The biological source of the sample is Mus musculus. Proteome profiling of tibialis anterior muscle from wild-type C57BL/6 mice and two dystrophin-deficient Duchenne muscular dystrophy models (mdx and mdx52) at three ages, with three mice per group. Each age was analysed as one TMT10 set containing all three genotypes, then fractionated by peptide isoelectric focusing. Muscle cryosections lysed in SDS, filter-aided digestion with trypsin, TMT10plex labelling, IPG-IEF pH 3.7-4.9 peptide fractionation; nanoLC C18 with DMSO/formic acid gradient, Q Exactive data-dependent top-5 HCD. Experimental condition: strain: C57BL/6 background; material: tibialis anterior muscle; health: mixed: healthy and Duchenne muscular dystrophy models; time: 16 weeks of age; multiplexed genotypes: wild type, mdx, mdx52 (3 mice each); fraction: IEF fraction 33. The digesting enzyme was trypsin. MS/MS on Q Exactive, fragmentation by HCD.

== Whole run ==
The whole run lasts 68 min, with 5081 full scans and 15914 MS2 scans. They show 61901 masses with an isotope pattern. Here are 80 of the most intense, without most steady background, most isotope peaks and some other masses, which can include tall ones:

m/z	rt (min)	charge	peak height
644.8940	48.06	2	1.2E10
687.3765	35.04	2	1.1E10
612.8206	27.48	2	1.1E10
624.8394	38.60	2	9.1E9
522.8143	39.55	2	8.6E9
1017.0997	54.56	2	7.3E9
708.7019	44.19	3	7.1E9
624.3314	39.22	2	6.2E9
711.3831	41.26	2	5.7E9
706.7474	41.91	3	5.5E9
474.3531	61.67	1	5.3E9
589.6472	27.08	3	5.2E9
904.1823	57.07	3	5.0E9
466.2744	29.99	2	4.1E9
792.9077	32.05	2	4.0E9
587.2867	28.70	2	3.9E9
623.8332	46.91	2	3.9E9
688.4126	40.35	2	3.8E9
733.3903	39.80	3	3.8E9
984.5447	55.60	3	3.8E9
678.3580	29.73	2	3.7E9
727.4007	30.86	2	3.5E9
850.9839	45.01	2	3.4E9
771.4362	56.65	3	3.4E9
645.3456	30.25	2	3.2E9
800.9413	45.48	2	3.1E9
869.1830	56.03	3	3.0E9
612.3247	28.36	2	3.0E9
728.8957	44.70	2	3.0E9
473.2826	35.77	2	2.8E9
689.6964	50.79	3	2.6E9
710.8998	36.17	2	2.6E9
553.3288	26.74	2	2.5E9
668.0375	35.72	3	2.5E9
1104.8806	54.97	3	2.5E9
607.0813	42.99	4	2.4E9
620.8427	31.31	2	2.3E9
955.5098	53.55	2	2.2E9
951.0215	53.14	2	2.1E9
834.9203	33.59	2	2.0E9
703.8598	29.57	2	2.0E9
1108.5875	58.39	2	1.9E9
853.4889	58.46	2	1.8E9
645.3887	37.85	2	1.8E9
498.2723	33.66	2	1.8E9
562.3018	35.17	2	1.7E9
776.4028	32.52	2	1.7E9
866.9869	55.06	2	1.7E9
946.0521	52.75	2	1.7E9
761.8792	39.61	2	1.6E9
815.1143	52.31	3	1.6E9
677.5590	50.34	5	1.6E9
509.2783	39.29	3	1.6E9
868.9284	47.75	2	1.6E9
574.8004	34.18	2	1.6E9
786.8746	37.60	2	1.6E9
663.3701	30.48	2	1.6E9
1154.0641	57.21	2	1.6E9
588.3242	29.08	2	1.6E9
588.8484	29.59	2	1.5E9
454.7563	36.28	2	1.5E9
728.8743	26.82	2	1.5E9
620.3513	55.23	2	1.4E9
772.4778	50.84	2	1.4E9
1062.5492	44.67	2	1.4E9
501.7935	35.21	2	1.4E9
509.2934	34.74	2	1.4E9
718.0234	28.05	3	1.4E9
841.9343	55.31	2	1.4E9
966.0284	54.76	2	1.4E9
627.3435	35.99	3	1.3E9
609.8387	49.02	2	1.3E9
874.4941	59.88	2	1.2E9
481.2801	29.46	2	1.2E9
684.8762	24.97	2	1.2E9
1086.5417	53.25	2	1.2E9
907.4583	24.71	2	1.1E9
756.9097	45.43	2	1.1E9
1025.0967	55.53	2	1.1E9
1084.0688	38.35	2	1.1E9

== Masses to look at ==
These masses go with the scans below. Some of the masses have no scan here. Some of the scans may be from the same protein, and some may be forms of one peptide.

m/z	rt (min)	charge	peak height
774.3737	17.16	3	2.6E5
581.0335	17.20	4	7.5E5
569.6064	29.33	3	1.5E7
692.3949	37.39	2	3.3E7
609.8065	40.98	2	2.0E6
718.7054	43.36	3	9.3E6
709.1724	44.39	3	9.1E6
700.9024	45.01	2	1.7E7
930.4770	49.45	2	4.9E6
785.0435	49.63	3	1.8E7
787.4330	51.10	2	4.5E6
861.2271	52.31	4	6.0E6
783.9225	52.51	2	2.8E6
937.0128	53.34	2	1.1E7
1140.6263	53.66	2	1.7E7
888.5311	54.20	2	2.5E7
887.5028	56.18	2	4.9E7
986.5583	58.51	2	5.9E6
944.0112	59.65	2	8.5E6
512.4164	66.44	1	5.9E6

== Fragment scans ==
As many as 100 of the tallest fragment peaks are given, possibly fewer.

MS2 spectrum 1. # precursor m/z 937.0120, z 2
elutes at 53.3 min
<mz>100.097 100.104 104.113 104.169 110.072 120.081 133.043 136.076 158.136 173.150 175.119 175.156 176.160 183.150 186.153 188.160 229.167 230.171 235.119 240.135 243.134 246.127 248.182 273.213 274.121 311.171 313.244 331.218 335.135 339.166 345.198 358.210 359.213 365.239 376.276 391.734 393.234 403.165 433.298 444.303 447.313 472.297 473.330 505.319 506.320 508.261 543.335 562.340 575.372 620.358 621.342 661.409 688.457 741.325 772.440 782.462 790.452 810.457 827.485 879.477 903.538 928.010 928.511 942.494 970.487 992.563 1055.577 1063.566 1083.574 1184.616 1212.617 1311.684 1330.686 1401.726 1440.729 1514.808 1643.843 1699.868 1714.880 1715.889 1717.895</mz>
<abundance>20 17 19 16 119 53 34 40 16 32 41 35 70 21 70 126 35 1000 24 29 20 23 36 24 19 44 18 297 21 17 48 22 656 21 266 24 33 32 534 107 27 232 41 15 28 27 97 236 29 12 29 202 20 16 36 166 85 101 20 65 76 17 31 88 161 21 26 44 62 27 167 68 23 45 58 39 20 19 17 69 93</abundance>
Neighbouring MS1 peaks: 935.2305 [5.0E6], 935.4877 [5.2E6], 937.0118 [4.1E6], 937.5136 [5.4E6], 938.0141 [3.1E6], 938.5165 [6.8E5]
Top hit: [+229.1629]-EIAD[-18.0106]GLC[+57.0215]LEVEGK[+229.1629], strong, 85%
Explained peaks:
imm(C(cam)): 133.043
cleaved tag: 230.171
int LE: 243.134
int LC[+57.0215]-CO: 246.127
int LC[+57.0215]: 274.121
a1+: 331.218
int IAD[-18.0106]G: 339.166
b1+: 359.213
y1+: 376.276
int C[+57.0215]LE: 403.165
y2+: 433.298
a2+: 444.303
b2+: 472.297
b3+: 543.335
y3+: 562.340
y4+: 661.409
y5-H2O+: 772.440
a6+: 782.462
y5+: 790.452
b6+: 810.457
y6+: 903.538
parent-H2O++: 928.010
parent-H2O++ 13C: 928.511
a7+: 942.494
b7+: 970.487
a8+: 1055.577
y7+: 1063.566
b8+: 1083.574
a9+: 1184.616
b9+: 1212.617
b10+: 1311.684
y10+: 1330.686
y11+: 1401.726
b11+: 1440.729
y12+: 1514.808

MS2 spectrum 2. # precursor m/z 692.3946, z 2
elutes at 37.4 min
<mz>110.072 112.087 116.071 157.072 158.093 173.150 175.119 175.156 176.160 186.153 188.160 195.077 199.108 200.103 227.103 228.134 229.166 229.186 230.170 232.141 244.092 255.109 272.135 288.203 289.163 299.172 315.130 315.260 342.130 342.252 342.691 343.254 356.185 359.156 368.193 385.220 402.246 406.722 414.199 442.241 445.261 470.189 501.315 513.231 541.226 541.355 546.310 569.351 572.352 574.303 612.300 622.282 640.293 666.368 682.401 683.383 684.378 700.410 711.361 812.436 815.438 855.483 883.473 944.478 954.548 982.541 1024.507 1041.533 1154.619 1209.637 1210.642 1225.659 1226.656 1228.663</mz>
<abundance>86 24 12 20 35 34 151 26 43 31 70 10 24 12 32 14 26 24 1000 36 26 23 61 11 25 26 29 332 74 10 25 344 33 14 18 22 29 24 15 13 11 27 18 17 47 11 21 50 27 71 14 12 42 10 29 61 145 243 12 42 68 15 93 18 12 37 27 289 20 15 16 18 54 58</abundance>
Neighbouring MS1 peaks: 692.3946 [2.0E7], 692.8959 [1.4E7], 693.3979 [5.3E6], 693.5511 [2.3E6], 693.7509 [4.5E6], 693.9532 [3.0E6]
Top hit: [+229.1629]-LPEDQAVINR, very strong, 99%
Explained peaks:
imm(R-NH3): 112.087
y1-NH3+: 158.093
y1+: 175.119
int PE-CO: 199.108
int QA: 200.103
int PE: 227.103
int IN: 228.134
cleaved tag: 230.170
int DQ: 244.092
y2-NH3+: 272.135
y2+: 289.163
int QAV: 299.172
int DQA: 315.130
a1+: 315.260
int PED: 342.130
b1+: 343.254
y3-NH3+: 385.220
y3+: 402.246
int DQAV: 414.199
int PEDQ: 470.189
y4+: 501.315
int PEDQA: 541.226
a3+: 541.355
b3+: 569.351
y5+: 572.352
int PEDQAV: 640.293
b4-H2O+: 666.368
parent-H2O++: 683.383
b4+: 684.378
y6+: 700.410
b5+: 812.436
y7+: 815.438
a6+: 855.483
b6+: 883.473
y8+: 944.478
a7+: 954.548
b7+: 982.541
y9-NH3+: 1024.507
y9+: 1041.533

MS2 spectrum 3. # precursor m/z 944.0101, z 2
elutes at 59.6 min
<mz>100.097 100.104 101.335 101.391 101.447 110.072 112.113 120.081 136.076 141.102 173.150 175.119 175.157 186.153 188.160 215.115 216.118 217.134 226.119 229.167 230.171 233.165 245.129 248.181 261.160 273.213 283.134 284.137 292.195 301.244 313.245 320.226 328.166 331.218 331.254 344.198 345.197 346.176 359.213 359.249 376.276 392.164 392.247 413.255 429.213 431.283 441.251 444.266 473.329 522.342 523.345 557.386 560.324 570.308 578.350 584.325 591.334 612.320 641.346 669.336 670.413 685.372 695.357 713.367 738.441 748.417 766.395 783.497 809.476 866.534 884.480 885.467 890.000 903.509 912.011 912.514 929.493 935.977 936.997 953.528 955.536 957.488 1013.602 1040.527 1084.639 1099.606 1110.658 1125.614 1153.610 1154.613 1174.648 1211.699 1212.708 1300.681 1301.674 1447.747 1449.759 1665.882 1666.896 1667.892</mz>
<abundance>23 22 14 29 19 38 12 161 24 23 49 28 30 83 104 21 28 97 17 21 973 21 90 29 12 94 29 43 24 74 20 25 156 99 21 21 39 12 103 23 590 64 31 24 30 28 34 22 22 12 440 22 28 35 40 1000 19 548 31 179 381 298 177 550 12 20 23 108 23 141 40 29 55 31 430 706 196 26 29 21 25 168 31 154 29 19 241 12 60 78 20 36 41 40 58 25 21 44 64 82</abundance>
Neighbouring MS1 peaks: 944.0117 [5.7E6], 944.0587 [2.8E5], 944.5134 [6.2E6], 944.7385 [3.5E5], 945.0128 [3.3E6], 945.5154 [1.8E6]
Top hit: [+229.1629]-ED[-18.0106]GVTPFM[+15.9949]IFFK[+229.1629], strong, 85%
Explained peaks:
imm(F): 120.081
cleaved tag: 230.171
int TPF-H2O: 328.166
a1+: 331.218
int TPF: 346.176
b1+: 359.213
y1-NH3+: 359.249
y1+: 376.276
int PFM[+15.9949]: 392.164
y2+: 523.345
a4+: 584.325
b4+: 612.320
y3+: 670.413
a5+: 685.372
b5-H2O+: 695.357
b5+: 713.367
y4+: 783.497
y5-CH4SO+: 866.534
parent-CH4SO++: 912.011
parent-CH4SO++ 13C: 912.514
a7+: 929.493
b7+: 957.488
y6-CH4SO+: 1013.602
b8-CH4SO+: 1040.527
y7-CH4SO+: 1110.658
b9-CH4SO+: 1153.610
b9-CH4SO+ 13C: 1154.613
y7+: 1174.648
y8-CH4SO+: 1211.699
y8-CH4SO+ 13C: 1212.708
b10-CH4SO+: 1300.681
b10-CH4SO+ 13C: 1301.674
b11-CH4SO+: 1447.747

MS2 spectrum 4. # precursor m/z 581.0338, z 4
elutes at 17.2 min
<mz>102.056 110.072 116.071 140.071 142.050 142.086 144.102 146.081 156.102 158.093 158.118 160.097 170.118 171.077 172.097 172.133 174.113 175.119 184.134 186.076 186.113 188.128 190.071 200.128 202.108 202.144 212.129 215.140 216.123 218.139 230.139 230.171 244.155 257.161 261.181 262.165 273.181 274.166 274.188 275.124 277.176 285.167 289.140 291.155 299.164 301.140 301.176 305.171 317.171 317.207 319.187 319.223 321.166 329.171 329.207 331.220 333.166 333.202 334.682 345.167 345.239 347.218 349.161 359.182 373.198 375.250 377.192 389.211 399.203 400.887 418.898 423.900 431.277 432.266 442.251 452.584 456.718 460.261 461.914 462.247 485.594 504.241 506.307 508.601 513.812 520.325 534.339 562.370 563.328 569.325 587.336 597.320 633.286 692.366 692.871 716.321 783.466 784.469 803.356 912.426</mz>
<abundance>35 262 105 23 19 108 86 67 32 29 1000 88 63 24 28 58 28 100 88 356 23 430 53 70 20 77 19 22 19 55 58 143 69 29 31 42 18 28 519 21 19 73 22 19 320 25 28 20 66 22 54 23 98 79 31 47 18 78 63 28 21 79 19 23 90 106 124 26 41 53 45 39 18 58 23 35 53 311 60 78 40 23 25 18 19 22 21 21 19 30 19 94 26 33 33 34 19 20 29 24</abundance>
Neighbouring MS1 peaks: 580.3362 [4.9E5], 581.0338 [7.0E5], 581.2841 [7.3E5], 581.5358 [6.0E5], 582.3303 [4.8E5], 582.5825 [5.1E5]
Top hit: [+229.1629]-TEHAEDK[+229.1629]NASM[+15.9949]EDDVR, very strong, 99%
Explained peaks:
imm(E): 102.056
imm(H): 110.072
y1-NH3+: 158.093
y1+: 175.119
cleaved tag: 230.171
y2-NH3+: 257.161
y2+: 274.188
b3++: 299.164
b1+: 331.220
b4++: 334.682
y3+: 389.211
b5++: 399.203
b7+++: 423.900
a2+: 432.266
b2-H2O+: 442.251
b6++: 456.718
b2+: 460.261
b8+++: 461.914
b8+++ 13C: 462.247
b9+++: 485.594
y4+: 504.241
a3+: 569.325
int DK[+229.1629]N: 587.336
b3+: 597.320
y5+: 633.286
b8++: 692.366
b8++ 13C: 692.871
y6-CH4SO+: 716.321
y7-CH4SO+: 803.356
b6+: 912.426

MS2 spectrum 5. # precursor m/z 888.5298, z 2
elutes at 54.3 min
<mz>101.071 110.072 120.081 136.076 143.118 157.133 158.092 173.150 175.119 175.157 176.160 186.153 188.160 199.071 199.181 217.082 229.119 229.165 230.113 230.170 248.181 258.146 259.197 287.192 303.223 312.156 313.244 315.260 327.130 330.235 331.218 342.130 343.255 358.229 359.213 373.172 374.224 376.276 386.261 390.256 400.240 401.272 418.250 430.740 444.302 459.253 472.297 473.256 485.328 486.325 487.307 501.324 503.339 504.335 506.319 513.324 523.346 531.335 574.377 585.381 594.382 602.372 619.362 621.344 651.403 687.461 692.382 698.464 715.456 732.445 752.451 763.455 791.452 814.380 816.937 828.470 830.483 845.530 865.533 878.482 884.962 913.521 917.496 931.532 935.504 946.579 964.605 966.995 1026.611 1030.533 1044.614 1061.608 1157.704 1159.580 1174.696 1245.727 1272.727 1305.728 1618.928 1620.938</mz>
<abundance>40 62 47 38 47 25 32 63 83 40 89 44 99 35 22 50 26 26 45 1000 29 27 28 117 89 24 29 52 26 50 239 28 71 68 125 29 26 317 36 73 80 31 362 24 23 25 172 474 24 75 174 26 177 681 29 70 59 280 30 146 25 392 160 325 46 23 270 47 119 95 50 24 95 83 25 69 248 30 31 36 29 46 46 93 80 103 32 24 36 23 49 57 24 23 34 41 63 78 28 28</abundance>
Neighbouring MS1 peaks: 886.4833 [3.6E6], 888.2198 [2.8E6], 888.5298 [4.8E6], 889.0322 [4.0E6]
Top hit: [+229.1629]-TSIAIDTIIN[+0.9840]QK[+229.1629], very strong, 99%
Explained peaks:
imm(Q): 101.071
int DT-H2O: 199.071
int DT: 217.082
int ID: 229.119
cleaved tag: 230.170
a1+: 303.223
b1+: 331.218
y1+: 376.276
a2+: 390.256
b2-H2O+: 400.240
b2+: 418.250
y2-H2O+: 486.325
y2-NH3+: 487.307
a3+: 503.339
y2+: 504.335
b3-H2O+: 513.324
b3+: 531.335
a4+: 574.377
b4+: 602.372
y3+: 619.362
a5+: 687.461
b5+: 715.456
y4+: 732.445
b6+: 830.483
y5+: 845.530
b7-H2O+: 913.521
b7+: 931.532
y6+: 946.579
b8-H2O+: 1026.611
b8+: 1044.614
y7+: 1061.608
b9+: 1157.704
y8+: 1174.696
y9+: 1245.727
b10+: 1272.727

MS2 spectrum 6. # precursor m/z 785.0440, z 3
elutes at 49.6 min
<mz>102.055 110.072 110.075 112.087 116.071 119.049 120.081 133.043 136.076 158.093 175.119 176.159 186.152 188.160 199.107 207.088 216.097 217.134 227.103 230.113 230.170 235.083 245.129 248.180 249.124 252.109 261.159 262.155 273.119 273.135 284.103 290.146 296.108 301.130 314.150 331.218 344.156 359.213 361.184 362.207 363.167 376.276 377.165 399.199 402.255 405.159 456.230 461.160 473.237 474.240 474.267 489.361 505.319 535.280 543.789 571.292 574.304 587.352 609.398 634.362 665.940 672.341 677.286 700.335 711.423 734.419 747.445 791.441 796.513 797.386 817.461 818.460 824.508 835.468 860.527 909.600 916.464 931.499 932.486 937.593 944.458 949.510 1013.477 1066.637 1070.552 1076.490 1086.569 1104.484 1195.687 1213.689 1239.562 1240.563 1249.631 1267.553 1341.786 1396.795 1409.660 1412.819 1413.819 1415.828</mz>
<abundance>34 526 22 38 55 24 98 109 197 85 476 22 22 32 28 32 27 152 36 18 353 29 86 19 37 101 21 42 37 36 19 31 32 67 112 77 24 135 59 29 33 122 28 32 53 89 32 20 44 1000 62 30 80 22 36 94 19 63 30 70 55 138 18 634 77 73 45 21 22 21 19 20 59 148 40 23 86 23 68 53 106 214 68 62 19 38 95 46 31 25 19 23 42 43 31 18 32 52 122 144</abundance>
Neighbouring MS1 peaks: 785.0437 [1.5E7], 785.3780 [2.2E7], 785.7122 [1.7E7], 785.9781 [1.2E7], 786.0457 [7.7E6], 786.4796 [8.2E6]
Top hit: [+229.1629]-EDPEPFC[+57.0215]YHNTFLLADR, very strong, 99%
Explained peaks:
imm(E): 102.055
imm(H): 110.072
imm(R-NH3): 112.087
imm(F): 120.081
imm(C(cam)): 133.043
imm(Y): 136.076
y1-NH3+: 158.093
y1+: 175.119
int PE-CO: 199.107
int NT: 216.097
int PF-CO: 217.134
int PE: 227.103
cleaved tag: 230.170
int PF: 245.129
int TF: 249.124
int HN: 252.109
int FL: 261.159
y2-NH3+: 273.119
int YH-CO: 273.135
y2+: 290.146
int YH: 301.130
a1+: 331.218
y3-NH3+: 344.156
b1+: 359.213
y3+: 361.184
int TFL: 362.207
int NTF: 363.167
int PFC[+57.0215]: 405.159
b2-H2O+: 456.230
int C[+57.0215]YH: 461.160
b2+: 474.240
y4+: 474.267
y9-NH3++: 535.280
y9++: 543.789
b3+: 571.292
y5+: 587.352
a4+: 672.341
b4+: 700.335
y6+: 734.419
b5+: 797.386
y7-H2O+: 817.461
y7-H2O+ 13C: 818.460
y7+: 835.468
a6+: 916.464
y8-H2O+: 931.499
y8-NH3+: 932.486
b6+: 944.458
y8+: 949.510
a7+: 1076.490
y9+: 1086.569
b7+: 1104.484
a8+: 1239.562
a8+ 13C: 1240.563
y10+: 1249.631
b8+: 1267.553
y11+: 1409.660

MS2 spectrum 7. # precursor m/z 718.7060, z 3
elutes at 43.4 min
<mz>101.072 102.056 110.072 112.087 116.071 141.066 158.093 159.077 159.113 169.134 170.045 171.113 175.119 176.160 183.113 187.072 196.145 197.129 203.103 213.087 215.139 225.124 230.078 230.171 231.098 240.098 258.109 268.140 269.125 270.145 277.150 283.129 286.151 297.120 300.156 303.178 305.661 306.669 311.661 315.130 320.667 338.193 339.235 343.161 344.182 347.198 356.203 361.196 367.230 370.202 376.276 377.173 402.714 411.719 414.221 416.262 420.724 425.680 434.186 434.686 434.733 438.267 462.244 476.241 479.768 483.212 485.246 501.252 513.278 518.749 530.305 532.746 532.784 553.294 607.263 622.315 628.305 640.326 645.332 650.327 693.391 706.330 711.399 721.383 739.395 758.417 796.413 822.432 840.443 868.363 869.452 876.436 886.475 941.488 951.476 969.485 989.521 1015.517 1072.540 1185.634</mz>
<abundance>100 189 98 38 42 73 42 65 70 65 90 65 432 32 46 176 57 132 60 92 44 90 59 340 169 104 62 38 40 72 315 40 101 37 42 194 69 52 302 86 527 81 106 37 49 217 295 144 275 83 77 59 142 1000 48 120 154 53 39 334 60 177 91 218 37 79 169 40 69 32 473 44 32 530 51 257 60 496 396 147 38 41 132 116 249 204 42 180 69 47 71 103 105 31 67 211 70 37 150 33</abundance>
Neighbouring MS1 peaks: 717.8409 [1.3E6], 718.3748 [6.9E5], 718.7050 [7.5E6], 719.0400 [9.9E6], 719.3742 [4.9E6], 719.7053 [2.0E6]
Top hit: [+229.1629]-HADSVTELGEQIDNLQR, moderate, 75%
Explained peaks:
imm(Q): 101.072
imm(E): 102.056
imm(H): 110.072
imm(R-NH3): 112.087
y1-NH3+: 158.093
int AD-CO: 159.077
int LG: 171.113
y1+: 175.119
int AD: 187.072
int TE-CO: 203.103
int TE-H2O: 213.087
int DN: 230.078
cleaved tag: 230.171
int TE: 231.098
int EQ-H2O: 240.098
int EQ: 258.109
b3++: 277.150
y2-NH3+: 286.151
int GEQ-H2O: 297.120
int ELG: 300.156
y2+: 303.178
b4-H2O++: 311.661
int GEQ: 315.130
b4++: 320.667
a1+: 339.235
int IDN: 343.161
int TEL: 344.182
b5-H2O++: 361.196
b1+: 367.230
b5++: 370.202
b6-H2O++: 411.719
y3+: 416.262
b6++: 420.724
y7-H2O++: 434.733
b2+: 438.267
b7-H2O++: 476.241
b7++: 485.246
y4-NH3+: 513.278
y4+: 530.305
b8-H2O++: 532.784
b3+: 553.294
b4-H2O+: 622.315
y5-NH3+: 628.305
b4+: 640.326
y5+: 645.332
a5+: 711.399
b5-H2O+: 721.383
b5+: 739.395
y6+: 758.417
b6-H2O+: 822.432
b6+: 840.443
y7-NH3+: 869.452
y7+: 886.475
a7+: 941.488
b7-H2O+: 951.476
b7+: 969.485
y8+: 1015.517
y9+: 1072.540
y10+: 1185.634

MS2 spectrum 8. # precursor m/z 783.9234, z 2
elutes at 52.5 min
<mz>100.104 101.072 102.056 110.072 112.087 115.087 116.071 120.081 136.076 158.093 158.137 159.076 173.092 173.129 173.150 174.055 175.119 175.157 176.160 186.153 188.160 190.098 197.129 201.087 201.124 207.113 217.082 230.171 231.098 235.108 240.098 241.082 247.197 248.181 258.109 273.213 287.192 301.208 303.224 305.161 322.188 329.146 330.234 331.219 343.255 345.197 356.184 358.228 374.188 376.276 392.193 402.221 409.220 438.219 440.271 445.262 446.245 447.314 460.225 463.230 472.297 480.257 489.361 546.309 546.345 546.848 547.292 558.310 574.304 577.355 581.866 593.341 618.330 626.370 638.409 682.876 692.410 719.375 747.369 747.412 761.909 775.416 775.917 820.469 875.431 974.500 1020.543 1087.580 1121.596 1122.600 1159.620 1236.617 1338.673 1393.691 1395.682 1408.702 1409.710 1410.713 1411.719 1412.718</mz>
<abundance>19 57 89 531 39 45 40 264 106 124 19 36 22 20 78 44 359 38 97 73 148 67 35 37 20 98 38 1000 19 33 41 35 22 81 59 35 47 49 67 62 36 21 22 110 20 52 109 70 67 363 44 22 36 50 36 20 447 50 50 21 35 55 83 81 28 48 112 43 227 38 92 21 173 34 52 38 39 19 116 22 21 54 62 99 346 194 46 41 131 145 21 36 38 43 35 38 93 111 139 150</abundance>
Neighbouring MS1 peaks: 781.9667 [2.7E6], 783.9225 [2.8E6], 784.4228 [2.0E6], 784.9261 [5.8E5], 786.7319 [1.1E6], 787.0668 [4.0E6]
Top hit: [+229.1629]-TDTAEQVIASFR, very strong, 99%
Explained peaks:
imm(Q): 101.072
imm(E): 102.056
imm(R-NH3): 112.087
imm(F): 120.081
y1-NH3+: 158.093
y1+: 175.119
cleaved tag: 230.171
a1+: 303.224
y2-NH3+: 305.161
y2+: 322.188
int AEQ: 329.146
b1+: 331.219
y3-NH3+: 392.193
y7-NH3++: 402.221
y3+: 409.220
b2+: 446.245
y4-NH3+: 463.230
y4+: 480.257
b3+: 547.292
y5+: 593.341
b4+: 618.330
y6+: 692.410
a5+: 719.375
b5+: 747.369
y7+: 820.469
b6+: 875.431
b7+: 974.500
y9+: 1020.543
b8+: 1087.580
y10+: 1121.596
y10+ 13C: 1122.600
y11+: 1236.617

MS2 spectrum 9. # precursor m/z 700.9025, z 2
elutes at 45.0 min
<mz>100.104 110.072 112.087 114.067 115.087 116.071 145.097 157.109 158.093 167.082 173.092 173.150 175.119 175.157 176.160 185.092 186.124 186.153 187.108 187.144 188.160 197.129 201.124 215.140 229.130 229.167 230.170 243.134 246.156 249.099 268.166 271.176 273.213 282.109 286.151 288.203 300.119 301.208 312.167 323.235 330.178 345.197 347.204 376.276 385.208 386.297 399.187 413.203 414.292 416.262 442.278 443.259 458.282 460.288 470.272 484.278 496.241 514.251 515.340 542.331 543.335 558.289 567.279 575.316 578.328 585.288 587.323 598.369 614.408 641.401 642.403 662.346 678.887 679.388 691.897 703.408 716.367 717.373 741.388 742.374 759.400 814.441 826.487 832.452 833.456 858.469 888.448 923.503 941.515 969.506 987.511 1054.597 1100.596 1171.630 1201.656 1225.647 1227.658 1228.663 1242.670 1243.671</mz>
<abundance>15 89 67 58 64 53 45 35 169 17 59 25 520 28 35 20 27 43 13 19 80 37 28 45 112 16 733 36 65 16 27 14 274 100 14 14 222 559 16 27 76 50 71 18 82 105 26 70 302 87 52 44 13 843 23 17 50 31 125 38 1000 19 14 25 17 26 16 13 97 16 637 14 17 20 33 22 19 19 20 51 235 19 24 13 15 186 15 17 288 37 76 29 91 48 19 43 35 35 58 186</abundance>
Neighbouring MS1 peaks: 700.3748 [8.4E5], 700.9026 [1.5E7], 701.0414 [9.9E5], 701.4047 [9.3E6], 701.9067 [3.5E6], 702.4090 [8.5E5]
Top hit: [+229.1629]-ALEVPSDITAR, very strong, 99%
Explained peaks:
imm(R-NH3): 112.087
int TA-CO: 145.097
y1-H2O+: 157.109
y1-NH3+: 158.093
int PS-H2O: 167.082
int TA: 173.092
y1+: 175.119
int PS: 185.092
int IT-CO: 187.144
int VP: 197.129
int IT: 215.140
y2-NH3+: 229.130
cleaved tag: 230.170
int LE: 243.134
y2+: 246.156
a1+: 273.213
int PSD-H2O: 282.109
int PSD: 300.119
b1+: 301.208
y3-NH3+: 330.178
y3+: 347.204
a2+: 386.297
int VPSD: 399.187
int EVPS: 413.203
b2+: 414.292
y4-H2O+: 442.278
y4-NH3+: 443.259
y4+: 460.288
int PSDIT: 514.251
a3+: 515.340
b3+: 543.335
y5-NH3+: 558.289
y5+: 575.316
int PSDITA: 585.288
a4+: 614.408
b4+: 642.403
y6+: 662.346
parent-H2O++: 691.897
y7-H2O+: 741.388
y7-NH3+: 742.374
y7+: 759.400
b6+: 826.487
y8+: 858.469
b7-H2O+: 923.503
b7+: 941.515
y9-H2O+: 969.506
y9+: 987.511
b8+: 1054.597
y10+: 1100.596

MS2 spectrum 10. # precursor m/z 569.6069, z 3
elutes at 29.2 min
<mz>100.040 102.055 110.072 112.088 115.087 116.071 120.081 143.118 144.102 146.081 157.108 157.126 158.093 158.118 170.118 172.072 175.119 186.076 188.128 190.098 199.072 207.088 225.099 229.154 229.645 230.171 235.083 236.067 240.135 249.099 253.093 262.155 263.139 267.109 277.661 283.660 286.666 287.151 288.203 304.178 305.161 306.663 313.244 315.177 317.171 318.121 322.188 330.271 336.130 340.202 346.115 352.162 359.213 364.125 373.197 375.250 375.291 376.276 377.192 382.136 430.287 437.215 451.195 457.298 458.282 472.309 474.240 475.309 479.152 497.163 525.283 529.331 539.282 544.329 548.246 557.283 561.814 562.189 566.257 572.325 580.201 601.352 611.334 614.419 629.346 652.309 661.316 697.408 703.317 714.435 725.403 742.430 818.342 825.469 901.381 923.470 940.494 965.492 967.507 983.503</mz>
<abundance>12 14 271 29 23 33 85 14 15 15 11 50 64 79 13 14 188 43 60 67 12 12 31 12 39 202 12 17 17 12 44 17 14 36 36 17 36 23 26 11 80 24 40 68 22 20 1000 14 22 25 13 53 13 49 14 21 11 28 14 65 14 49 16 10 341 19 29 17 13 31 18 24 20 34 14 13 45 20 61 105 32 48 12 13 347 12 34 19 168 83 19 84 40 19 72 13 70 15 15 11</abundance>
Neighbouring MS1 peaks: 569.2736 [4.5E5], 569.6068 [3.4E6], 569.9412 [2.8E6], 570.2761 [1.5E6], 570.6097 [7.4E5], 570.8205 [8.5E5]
Top hit: [+229.1629]-K[+100.0160]NGLM[+15.9949]DHEDFR, strong, 90%
Explained peaks:
imm(E): 102.055
imm(H): 110.072
imm(R-NH3): 112.088
imm(F): 120.081
y1-H2O+: 157.108
y1-NH3+: 158.093
int NG: 172.072
y1+: 175.119
int DH-CO: 225.099
b1++: 229.645
cleaved tag: 230.171
int HE-H2O: 249.099
int DH: 253.093
int HE: 267.109
b2-H2O++: 277.661
b2++: 286.666
y2-H2O+: 304.178
y2-NH3+: 305.161
b3-NH3++: 306.663
b3++: 315.177
y2+: 322.188
y5++: 352.162
int DHE-H2O: 364.125
int DHE: 382.136
a1+: 430.287
y3+: 437.215
b1+: 458.282
int DHED: 497.163
a2+: 544.329
y4-H2O+: 548.246
y4+: 566.257
b2+: 572.325
a3+: 601.352
b3-H2O+: 611.334
b3+: 629.346
y5+: 703.317
a4+: 714.435
b4-NH3+: 725.403
b4+: 742.430
y6+: 818.342
b5-CH4SO+: 825.469
y7-CH4SO+: 901.381
b6-CH4SO+: 940.494

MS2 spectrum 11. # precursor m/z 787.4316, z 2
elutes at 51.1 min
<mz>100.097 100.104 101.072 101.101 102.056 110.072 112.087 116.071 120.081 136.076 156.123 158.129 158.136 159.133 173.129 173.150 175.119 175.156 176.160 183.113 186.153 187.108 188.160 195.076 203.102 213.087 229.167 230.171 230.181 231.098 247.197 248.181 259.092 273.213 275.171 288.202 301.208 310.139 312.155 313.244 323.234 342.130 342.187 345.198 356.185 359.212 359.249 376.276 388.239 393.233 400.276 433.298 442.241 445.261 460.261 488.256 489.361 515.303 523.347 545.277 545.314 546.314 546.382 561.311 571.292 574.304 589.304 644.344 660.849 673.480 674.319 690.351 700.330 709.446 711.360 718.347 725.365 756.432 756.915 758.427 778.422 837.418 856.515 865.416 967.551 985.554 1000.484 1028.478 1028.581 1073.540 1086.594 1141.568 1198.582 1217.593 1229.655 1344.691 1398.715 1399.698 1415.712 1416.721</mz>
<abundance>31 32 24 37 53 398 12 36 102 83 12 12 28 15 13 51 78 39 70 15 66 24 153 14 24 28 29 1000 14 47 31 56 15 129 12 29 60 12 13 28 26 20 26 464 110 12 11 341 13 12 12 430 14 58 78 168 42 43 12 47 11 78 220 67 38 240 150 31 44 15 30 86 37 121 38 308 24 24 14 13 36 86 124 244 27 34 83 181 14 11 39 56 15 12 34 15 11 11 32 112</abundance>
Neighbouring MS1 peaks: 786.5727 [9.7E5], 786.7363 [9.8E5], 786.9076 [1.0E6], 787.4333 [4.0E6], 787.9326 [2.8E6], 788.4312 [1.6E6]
Top hit: [+229.1629]-DE[+14.0157]TEFYLGK[+229.1629], strong, 90%
Explained peaks:
imm(E): 102.056
imm(F): 120.081
imm(Y): 136.076
int TE-CO: 203.102
int TE-H2O: 213.087
cleaved tag: 230.171
int TE: 231.098
b1+: 345.198
y1-NH3+: 359.249
y1+: 376.276
y2+: 433.298
a2+: 460.261
b2+: 488.256
y3+: 546.382
a3+: 561.311
b3-H2O+: 571.292
b3+: 589.304
a4+: 690.351
b4-H2O+: 700.330
y4+: 709.446
b4+: 718.347
parent-H2O++: 778.422
a5+: 837.418
y5+: 856.515
b5+: 865.416
y6-H2O+: 967.551
y6+: 985.554
a6+: 1000.484
b6+: 1028.478
b7+: 1141.568
b8+: 1198.582
y8+: 1229.655

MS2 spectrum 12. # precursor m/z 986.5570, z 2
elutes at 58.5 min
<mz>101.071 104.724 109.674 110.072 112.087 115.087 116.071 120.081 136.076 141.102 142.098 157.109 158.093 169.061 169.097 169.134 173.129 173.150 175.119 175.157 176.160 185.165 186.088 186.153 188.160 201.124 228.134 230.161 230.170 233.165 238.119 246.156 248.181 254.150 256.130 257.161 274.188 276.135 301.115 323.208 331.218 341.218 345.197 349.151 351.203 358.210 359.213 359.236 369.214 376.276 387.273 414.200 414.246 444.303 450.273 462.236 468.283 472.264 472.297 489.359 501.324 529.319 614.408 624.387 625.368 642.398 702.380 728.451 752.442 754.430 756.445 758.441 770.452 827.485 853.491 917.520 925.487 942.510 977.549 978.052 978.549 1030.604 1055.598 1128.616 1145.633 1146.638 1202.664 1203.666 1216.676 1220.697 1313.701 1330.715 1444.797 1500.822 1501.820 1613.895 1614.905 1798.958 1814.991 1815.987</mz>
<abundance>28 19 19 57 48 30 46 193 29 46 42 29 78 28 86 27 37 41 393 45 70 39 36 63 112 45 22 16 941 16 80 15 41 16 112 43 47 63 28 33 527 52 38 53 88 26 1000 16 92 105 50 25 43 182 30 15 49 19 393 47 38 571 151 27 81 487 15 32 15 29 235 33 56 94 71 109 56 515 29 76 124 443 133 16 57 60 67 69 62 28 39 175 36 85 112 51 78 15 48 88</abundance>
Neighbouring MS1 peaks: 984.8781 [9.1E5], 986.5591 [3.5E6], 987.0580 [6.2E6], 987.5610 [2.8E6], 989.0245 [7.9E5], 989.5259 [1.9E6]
Top hit: [+229.1629]-ELGLNADLFQPASLVR, very strong, 99%
Explained peaks:
imm(Q): 101.071
imm(R-NH3): 112.087
imm(F): 120.081
int PA-CO: 141.102
y1-H2O+: 157.109
y1-NH3+: 158.093
int PA: 169.097
int SL-CO: 173.129
y1+: 175.119
int NA: 186.088
int SL: 201.124
int LN: 228.134
cleaved tag: 230.170
int PAS-H2O: 238.119
int PAS: 256.130
y2-NH3+: 257.161
y2+: 274.188
int FQ: 276.135
int NAD: 301.115
a1+: 331.218
b1+: 359.213
int PASL: 369.214
y3+: 387.273
int LNAD: 414.200
a2+: 444.303
int PASLV: 468.283
b2+: 472.297
a3+: 501.324
b3+: 529.319
a4+: 614.408
b4-H2O+: 624.387
y6-NH3+: 625.368
b4+: 642.398
a5+: 728.451
y7-H2O+: 752.442
b5+: 756.445
y7+: 770.452
b6+: 827.485
y8+: 917.520
b7-NH3+: 925.487
b7+: 942.510
parent-H2O++: 977.549
parent-NH3++: 978.052
parent-NH3++ 13C: 978.549
y9+: 1030.604
b8+: 1055.598
y10-NH3+: 1128.616
y10+: 1145.633
y10+ 13C: 1146.638
b9+: 1202.664
b9+ 13C: 1203.666
y11+: 1216.676
b10-NH3+: 1313.701
b10+: 1330.715
y14+: 1500.822
y14+ 13C: 1501.820
y15+: 1613.895
y15+ 13C: 1614.905

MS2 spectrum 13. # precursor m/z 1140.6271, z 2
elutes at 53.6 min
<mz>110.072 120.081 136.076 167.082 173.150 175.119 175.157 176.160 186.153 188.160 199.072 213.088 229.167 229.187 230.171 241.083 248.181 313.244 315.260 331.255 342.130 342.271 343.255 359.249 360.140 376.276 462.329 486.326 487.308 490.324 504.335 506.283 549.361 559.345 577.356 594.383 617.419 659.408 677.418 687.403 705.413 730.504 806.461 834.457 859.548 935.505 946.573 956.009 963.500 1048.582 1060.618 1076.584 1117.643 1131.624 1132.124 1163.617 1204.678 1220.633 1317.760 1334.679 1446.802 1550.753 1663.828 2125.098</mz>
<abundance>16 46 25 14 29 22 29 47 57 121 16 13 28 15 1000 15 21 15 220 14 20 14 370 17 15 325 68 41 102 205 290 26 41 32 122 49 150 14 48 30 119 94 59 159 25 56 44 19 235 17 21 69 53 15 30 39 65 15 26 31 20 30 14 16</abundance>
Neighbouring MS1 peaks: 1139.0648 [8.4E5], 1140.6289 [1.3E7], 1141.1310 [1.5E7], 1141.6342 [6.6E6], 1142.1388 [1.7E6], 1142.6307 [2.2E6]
Top hit: [+229.1629]-LFSQEELSGNSELIQK[+229.1629], very strong, 99%
Explained peaks:
imm(F): 120.081
cleaved tag: 230.171
a1+: 315.260
b1+: 343.255
y1-NH3+: 359.249
y1+: 376.276
a2+: 462.329
y2-H2O+: 486.326
y2-NH3+: 487.308
b2+: 490.324
y2+: 504.335
a3+: 549.361
b3-H2O+: 559.345
b3+: 577.356
y3+: 617.419
a4+: 677.418
b4-H2O+: 687.403
b4+: 705.413
y4+: 730.504
a5+: 806.461
b5+: 834.457
y5+: 859.548
a6+: 935.505
y6+: 946.573
b6+: 963.500
a7+: 1048.582
y7+: 1060.618
b7+: 1076.584
y8+: 1117.643
parent-H2O++: 1131.624
parent-NH3++: 1132.124
b8+: 1163.617
y9+: 1204.678
b9+: 1220.633
y10+: 1317.760
b10+: 1334.679
y11+: 1446.802
b12+: 1550.753
b13+: 1663.828

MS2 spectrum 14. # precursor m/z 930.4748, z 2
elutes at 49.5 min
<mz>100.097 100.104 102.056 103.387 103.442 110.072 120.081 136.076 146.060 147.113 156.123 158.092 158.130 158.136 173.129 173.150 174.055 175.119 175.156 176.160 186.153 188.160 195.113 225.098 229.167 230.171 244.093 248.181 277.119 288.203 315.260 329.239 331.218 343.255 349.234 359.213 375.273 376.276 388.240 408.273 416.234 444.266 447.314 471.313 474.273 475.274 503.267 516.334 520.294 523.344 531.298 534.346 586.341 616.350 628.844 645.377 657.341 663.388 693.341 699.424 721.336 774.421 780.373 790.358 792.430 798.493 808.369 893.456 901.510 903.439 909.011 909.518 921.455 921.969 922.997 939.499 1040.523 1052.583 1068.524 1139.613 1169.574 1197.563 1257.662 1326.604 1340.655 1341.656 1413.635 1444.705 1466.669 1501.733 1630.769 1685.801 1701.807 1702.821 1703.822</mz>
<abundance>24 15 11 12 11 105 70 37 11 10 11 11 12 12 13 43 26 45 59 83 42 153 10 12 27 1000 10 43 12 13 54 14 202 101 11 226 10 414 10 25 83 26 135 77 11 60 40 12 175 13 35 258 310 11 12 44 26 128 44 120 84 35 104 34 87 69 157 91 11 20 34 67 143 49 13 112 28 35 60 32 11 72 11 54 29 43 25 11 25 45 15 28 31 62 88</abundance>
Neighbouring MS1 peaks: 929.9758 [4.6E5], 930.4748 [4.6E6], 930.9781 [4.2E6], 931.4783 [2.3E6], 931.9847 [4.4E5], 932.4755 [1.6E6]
Top hit: [+229.1629]-EGSW[+31.9898]SLFEESAK[+229.1629], strong, 90%
Explained peaks:
imm(E): 102.056
imm(F): 120.081
cleaved tag: 230.171
int FE: 277.119
a1+: 331.218
b1+: 359.213
y1+: 376.276
a2+: 388.240
b2+: 416.234
y2+: 447.314
a3+: 475.274
b3+: 503.267
y3-H2O+: 516.334
y3+: 534.346
y4-H2O+: 645.377
y4+: 663.388
a4+: 693.341
b4+: 721.336
y5-H2O+: 774.421
a5+: 780.373
b5-H2O+: 790.358
y5+: 792.430
b5+: 808.369
a6+: 893.456
b6-H2O+: 903.439
b6+: 921.455
parent-NH3++: 921.969
y6+: 939.499
a7+: 1040.523
y7+: 1052.583
b7+: 1068.524
y8+: 1139.613
a8+: 1169.574
b8+: 1197.563
b9+: 1326.604
y9-NH3+: 1340.655
y9-NH3+ 13C: 1341.656
b10+: 1413.635
y10+: 1444.705
b11-H2O+: 1466.669
y11+: 1501.733

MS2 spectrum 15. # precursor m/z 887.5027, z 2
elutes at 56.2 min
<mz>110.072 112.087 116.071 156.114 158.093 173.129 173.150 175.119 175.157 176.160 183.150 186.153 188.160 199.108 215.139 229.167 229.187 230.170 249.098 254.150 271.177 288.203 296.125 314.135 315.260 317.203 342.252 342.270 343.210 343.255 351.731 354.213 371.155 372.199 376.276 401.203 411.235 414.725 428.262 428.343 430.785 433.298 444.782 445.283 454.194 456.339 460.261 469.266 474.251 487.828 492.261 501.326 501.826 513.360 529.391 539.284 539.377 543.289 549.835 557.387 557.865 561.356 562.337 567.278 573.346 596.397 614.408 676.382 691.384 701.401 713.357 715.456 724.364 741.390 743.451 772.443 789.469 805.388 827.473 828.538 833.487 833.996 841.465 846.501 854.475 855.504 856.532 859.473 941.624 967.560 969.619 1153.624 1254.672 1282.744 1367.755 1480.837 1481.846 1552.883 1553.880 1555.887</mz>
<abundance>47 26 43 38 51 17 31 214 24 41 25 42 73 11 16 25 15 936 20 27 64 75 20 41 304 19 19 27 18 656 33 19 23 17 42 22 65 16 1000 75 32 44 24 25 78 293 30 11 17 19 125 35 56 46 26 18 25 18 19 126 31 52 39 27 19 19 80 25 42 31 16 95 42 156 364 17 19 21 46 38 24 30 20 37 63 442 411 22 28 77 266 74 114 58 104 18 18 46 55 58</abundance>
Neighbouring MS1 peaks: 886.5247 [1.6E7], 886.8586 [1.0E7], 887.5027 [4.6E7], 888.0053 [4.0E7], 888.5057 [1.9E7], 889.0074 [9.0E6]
Top hit: [+229.1629]-LLTGELLPTDGM[+15.9949]IR, very strong, 99%
Explained peaks:
imm(R-NH3): 112.087
y1-NH3+: 158.093
y1+: 175.119
cleaved tag: 230.170
y2-NH3+: 271.177
y2+: 288.203
int PTD-H2O: 296.125
int PTD: 314.135
a1+: 315.260
b1+: 343.255
int PTDG: 371.155
int LTGE: 401.203
y4-CH4SO+: 428.262
a2+: 428.343
b2+: 456.339
y4-H2O+: 474.251
y4+: 492.261
a3+: 529.391
b3-H2O+: 539.377
y5-CH4SO+: 543.289
b3+: 557.387
b4-H2O+: 596.397
b4+: 614.408
a5+: 715.456
y7-CH4SO+: 741.390
b5+: 743.451
y7+: 805.388
a6+: 828.538
y8-CH4SO+: 854.475
parent-CH4SO++: 855.504
b6+: 856.532
a7+: 941.624
y9-CH4SO+: 967.560
b7+: 969.619
y11-CH4SO+: 1153.624
y12-CH4SO+: 1254.672
b10+: 1282.744
y13-CH4SO+: 1367.755

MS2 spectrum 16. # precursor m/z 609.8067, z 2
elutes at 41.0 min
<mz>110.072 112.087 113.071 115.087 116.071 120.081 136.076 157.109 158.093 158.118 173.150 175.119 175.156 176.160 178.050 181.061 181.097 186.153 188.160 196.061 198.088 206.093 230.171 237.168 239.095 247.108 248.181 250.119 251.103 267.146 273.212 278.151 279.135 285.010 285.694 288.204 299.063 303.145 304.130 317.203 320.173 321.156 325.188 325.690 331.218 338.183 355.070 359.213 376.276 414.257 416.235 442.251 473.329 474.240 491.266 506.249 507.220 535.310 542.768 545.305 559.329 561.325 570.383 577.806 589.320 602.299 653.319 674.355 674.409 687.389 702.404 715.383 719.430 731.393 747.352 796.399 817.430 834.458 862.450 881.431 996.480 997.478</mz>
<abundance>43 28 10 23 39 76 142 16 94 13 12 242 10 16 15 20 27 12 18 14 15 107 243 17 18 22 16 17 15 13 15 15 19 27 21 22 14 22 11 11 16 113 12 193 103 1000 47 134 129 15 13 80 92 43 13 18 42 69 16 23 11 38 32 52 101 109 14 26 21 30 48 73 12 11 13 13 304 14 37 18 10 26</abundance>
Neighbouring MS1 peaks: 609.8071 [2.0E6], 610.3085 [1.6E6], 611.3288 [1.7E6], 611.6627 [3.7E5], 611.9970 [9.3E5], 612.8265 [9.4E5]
Top hit: [+229.1629]-EM[+15.9949]FLDYR, strong, 95%
Explained peaks:
imm(R-NH3): 112.087
imm(F): 120.081
imm(Y): 136.076
y1-H2O+: 157.109
y1-NH3+: 158.093
y1+: 175.119
cleaved tag: 230.171
y2-H2O+: 320.173
y2-NH3+: 321.156
a1+: 331.218
y2+: 338.183
b1+: 359.213
b2-CH4SO+: 442.251
b2+: 506.249
parent-CH4SO++: 577.806
b3-CH4SO+: 589.320
b3+: 653.319
b4-CH4SO+: 702.404
y6-CH4SO+: 796.399
b5-CH4SO+: 817.430
b5+: 881.431

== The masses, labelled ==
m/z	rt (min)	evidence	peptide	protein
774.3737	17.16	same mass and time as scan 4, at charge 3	[+229.1629]-TEHAEDK[+229.1629]NASM[+15.9949]EDDVR	Prune2
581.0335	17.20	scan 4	[+229.1629]-TEHAEDK[+229.1629]NASM[+15.9949]EDDVR	Prune2
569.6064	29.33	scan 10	[+229.1629]-K[+100.0160]NGLM[+15.9949]DHEDFR	Actn2
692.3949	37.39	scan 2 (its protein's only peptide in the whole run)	[+229.1629]-LPEDQAVINR	Dhodh (rests on one peptide)
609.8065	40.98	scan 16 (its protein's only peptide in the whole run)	[+229.1629]-EM[+15.9949]FLDYR	Arl2bp (rests on one peptide)
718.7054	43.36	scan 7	[+229.1629]-HADSVTELGEQIDNLQR (uncertain)	-
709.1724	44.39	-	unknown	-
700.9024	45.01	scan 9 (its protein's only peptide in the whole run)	[+229.1629]-ALEVPSDITAR	Grb14 (rests on one peptide)
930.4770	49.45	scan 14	[+229.1629]-EGSW[+31.9898]SLFEESAK[+229.1629]	Prune2
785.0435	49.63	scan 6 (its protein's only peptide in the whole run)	[+229.1629]-EDPEPFC[+57.0215]YHNTFLLADR	Scrn2 (rests on one peptide)
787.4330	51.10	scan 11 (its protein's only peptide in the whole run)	[+229.1629]-DE[+14.0157]TEFYLGK[+229.1629]	Rpl35a (rests on one peptide)
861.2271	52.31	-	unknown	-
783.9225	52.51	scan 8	[+229.1629]-TDTAEQVIASFR	Actn2
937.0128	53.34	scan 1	[+229.1629]-EIAD[-18.0106]GLC[+57.0215]LEVEGK[+229.1629]	Tpt1
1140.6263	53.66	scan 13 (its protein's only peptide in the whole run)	[+229.1629]-LFSQEELSGNSELIQK[+229.1629]	Ndrg2 (rests on one peptide)
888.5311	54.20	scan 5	[+229.1629]-TSIAIDTIIN[+0.9840]QK[+229.1629]	Atp5f1a
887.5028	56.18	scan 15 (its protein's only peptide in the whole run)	[+229.1629]-LLTGELLPTDGM[+15.9949]IR	Abcf2 (rests on one peptide)
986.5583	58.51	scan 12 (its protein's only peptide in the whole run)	[+229.1629]-ELGLNADLFQPASLVR	Hectd3 (rests on one peptide)
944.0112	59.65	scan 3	[+229.1629]-ED[-18.0106]GVTPFM[+15.9949]IFFK[+229.1629]	Tpt1
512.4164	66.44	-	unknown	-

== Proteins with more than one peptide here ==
- Scans 1 and 3: 2 peptides of Translationally-controlled tumor protein (Tpt1, P63028). These scans cover residues 22-34 and 153-164 of its 172 residues.
- Scans 4 and 14: 2 peptides of Protein prune homolog 2 (Prune2, Q52KR3). These scans cover residues 913-924 and 1054-1069 of its 3084 residues.
- Scans 8 and 10: 2 peptides of Alpha-actinin-2 (Actn2, Q9JI91). These scans cover residues 769-779 and 825-836 of its 894 residues.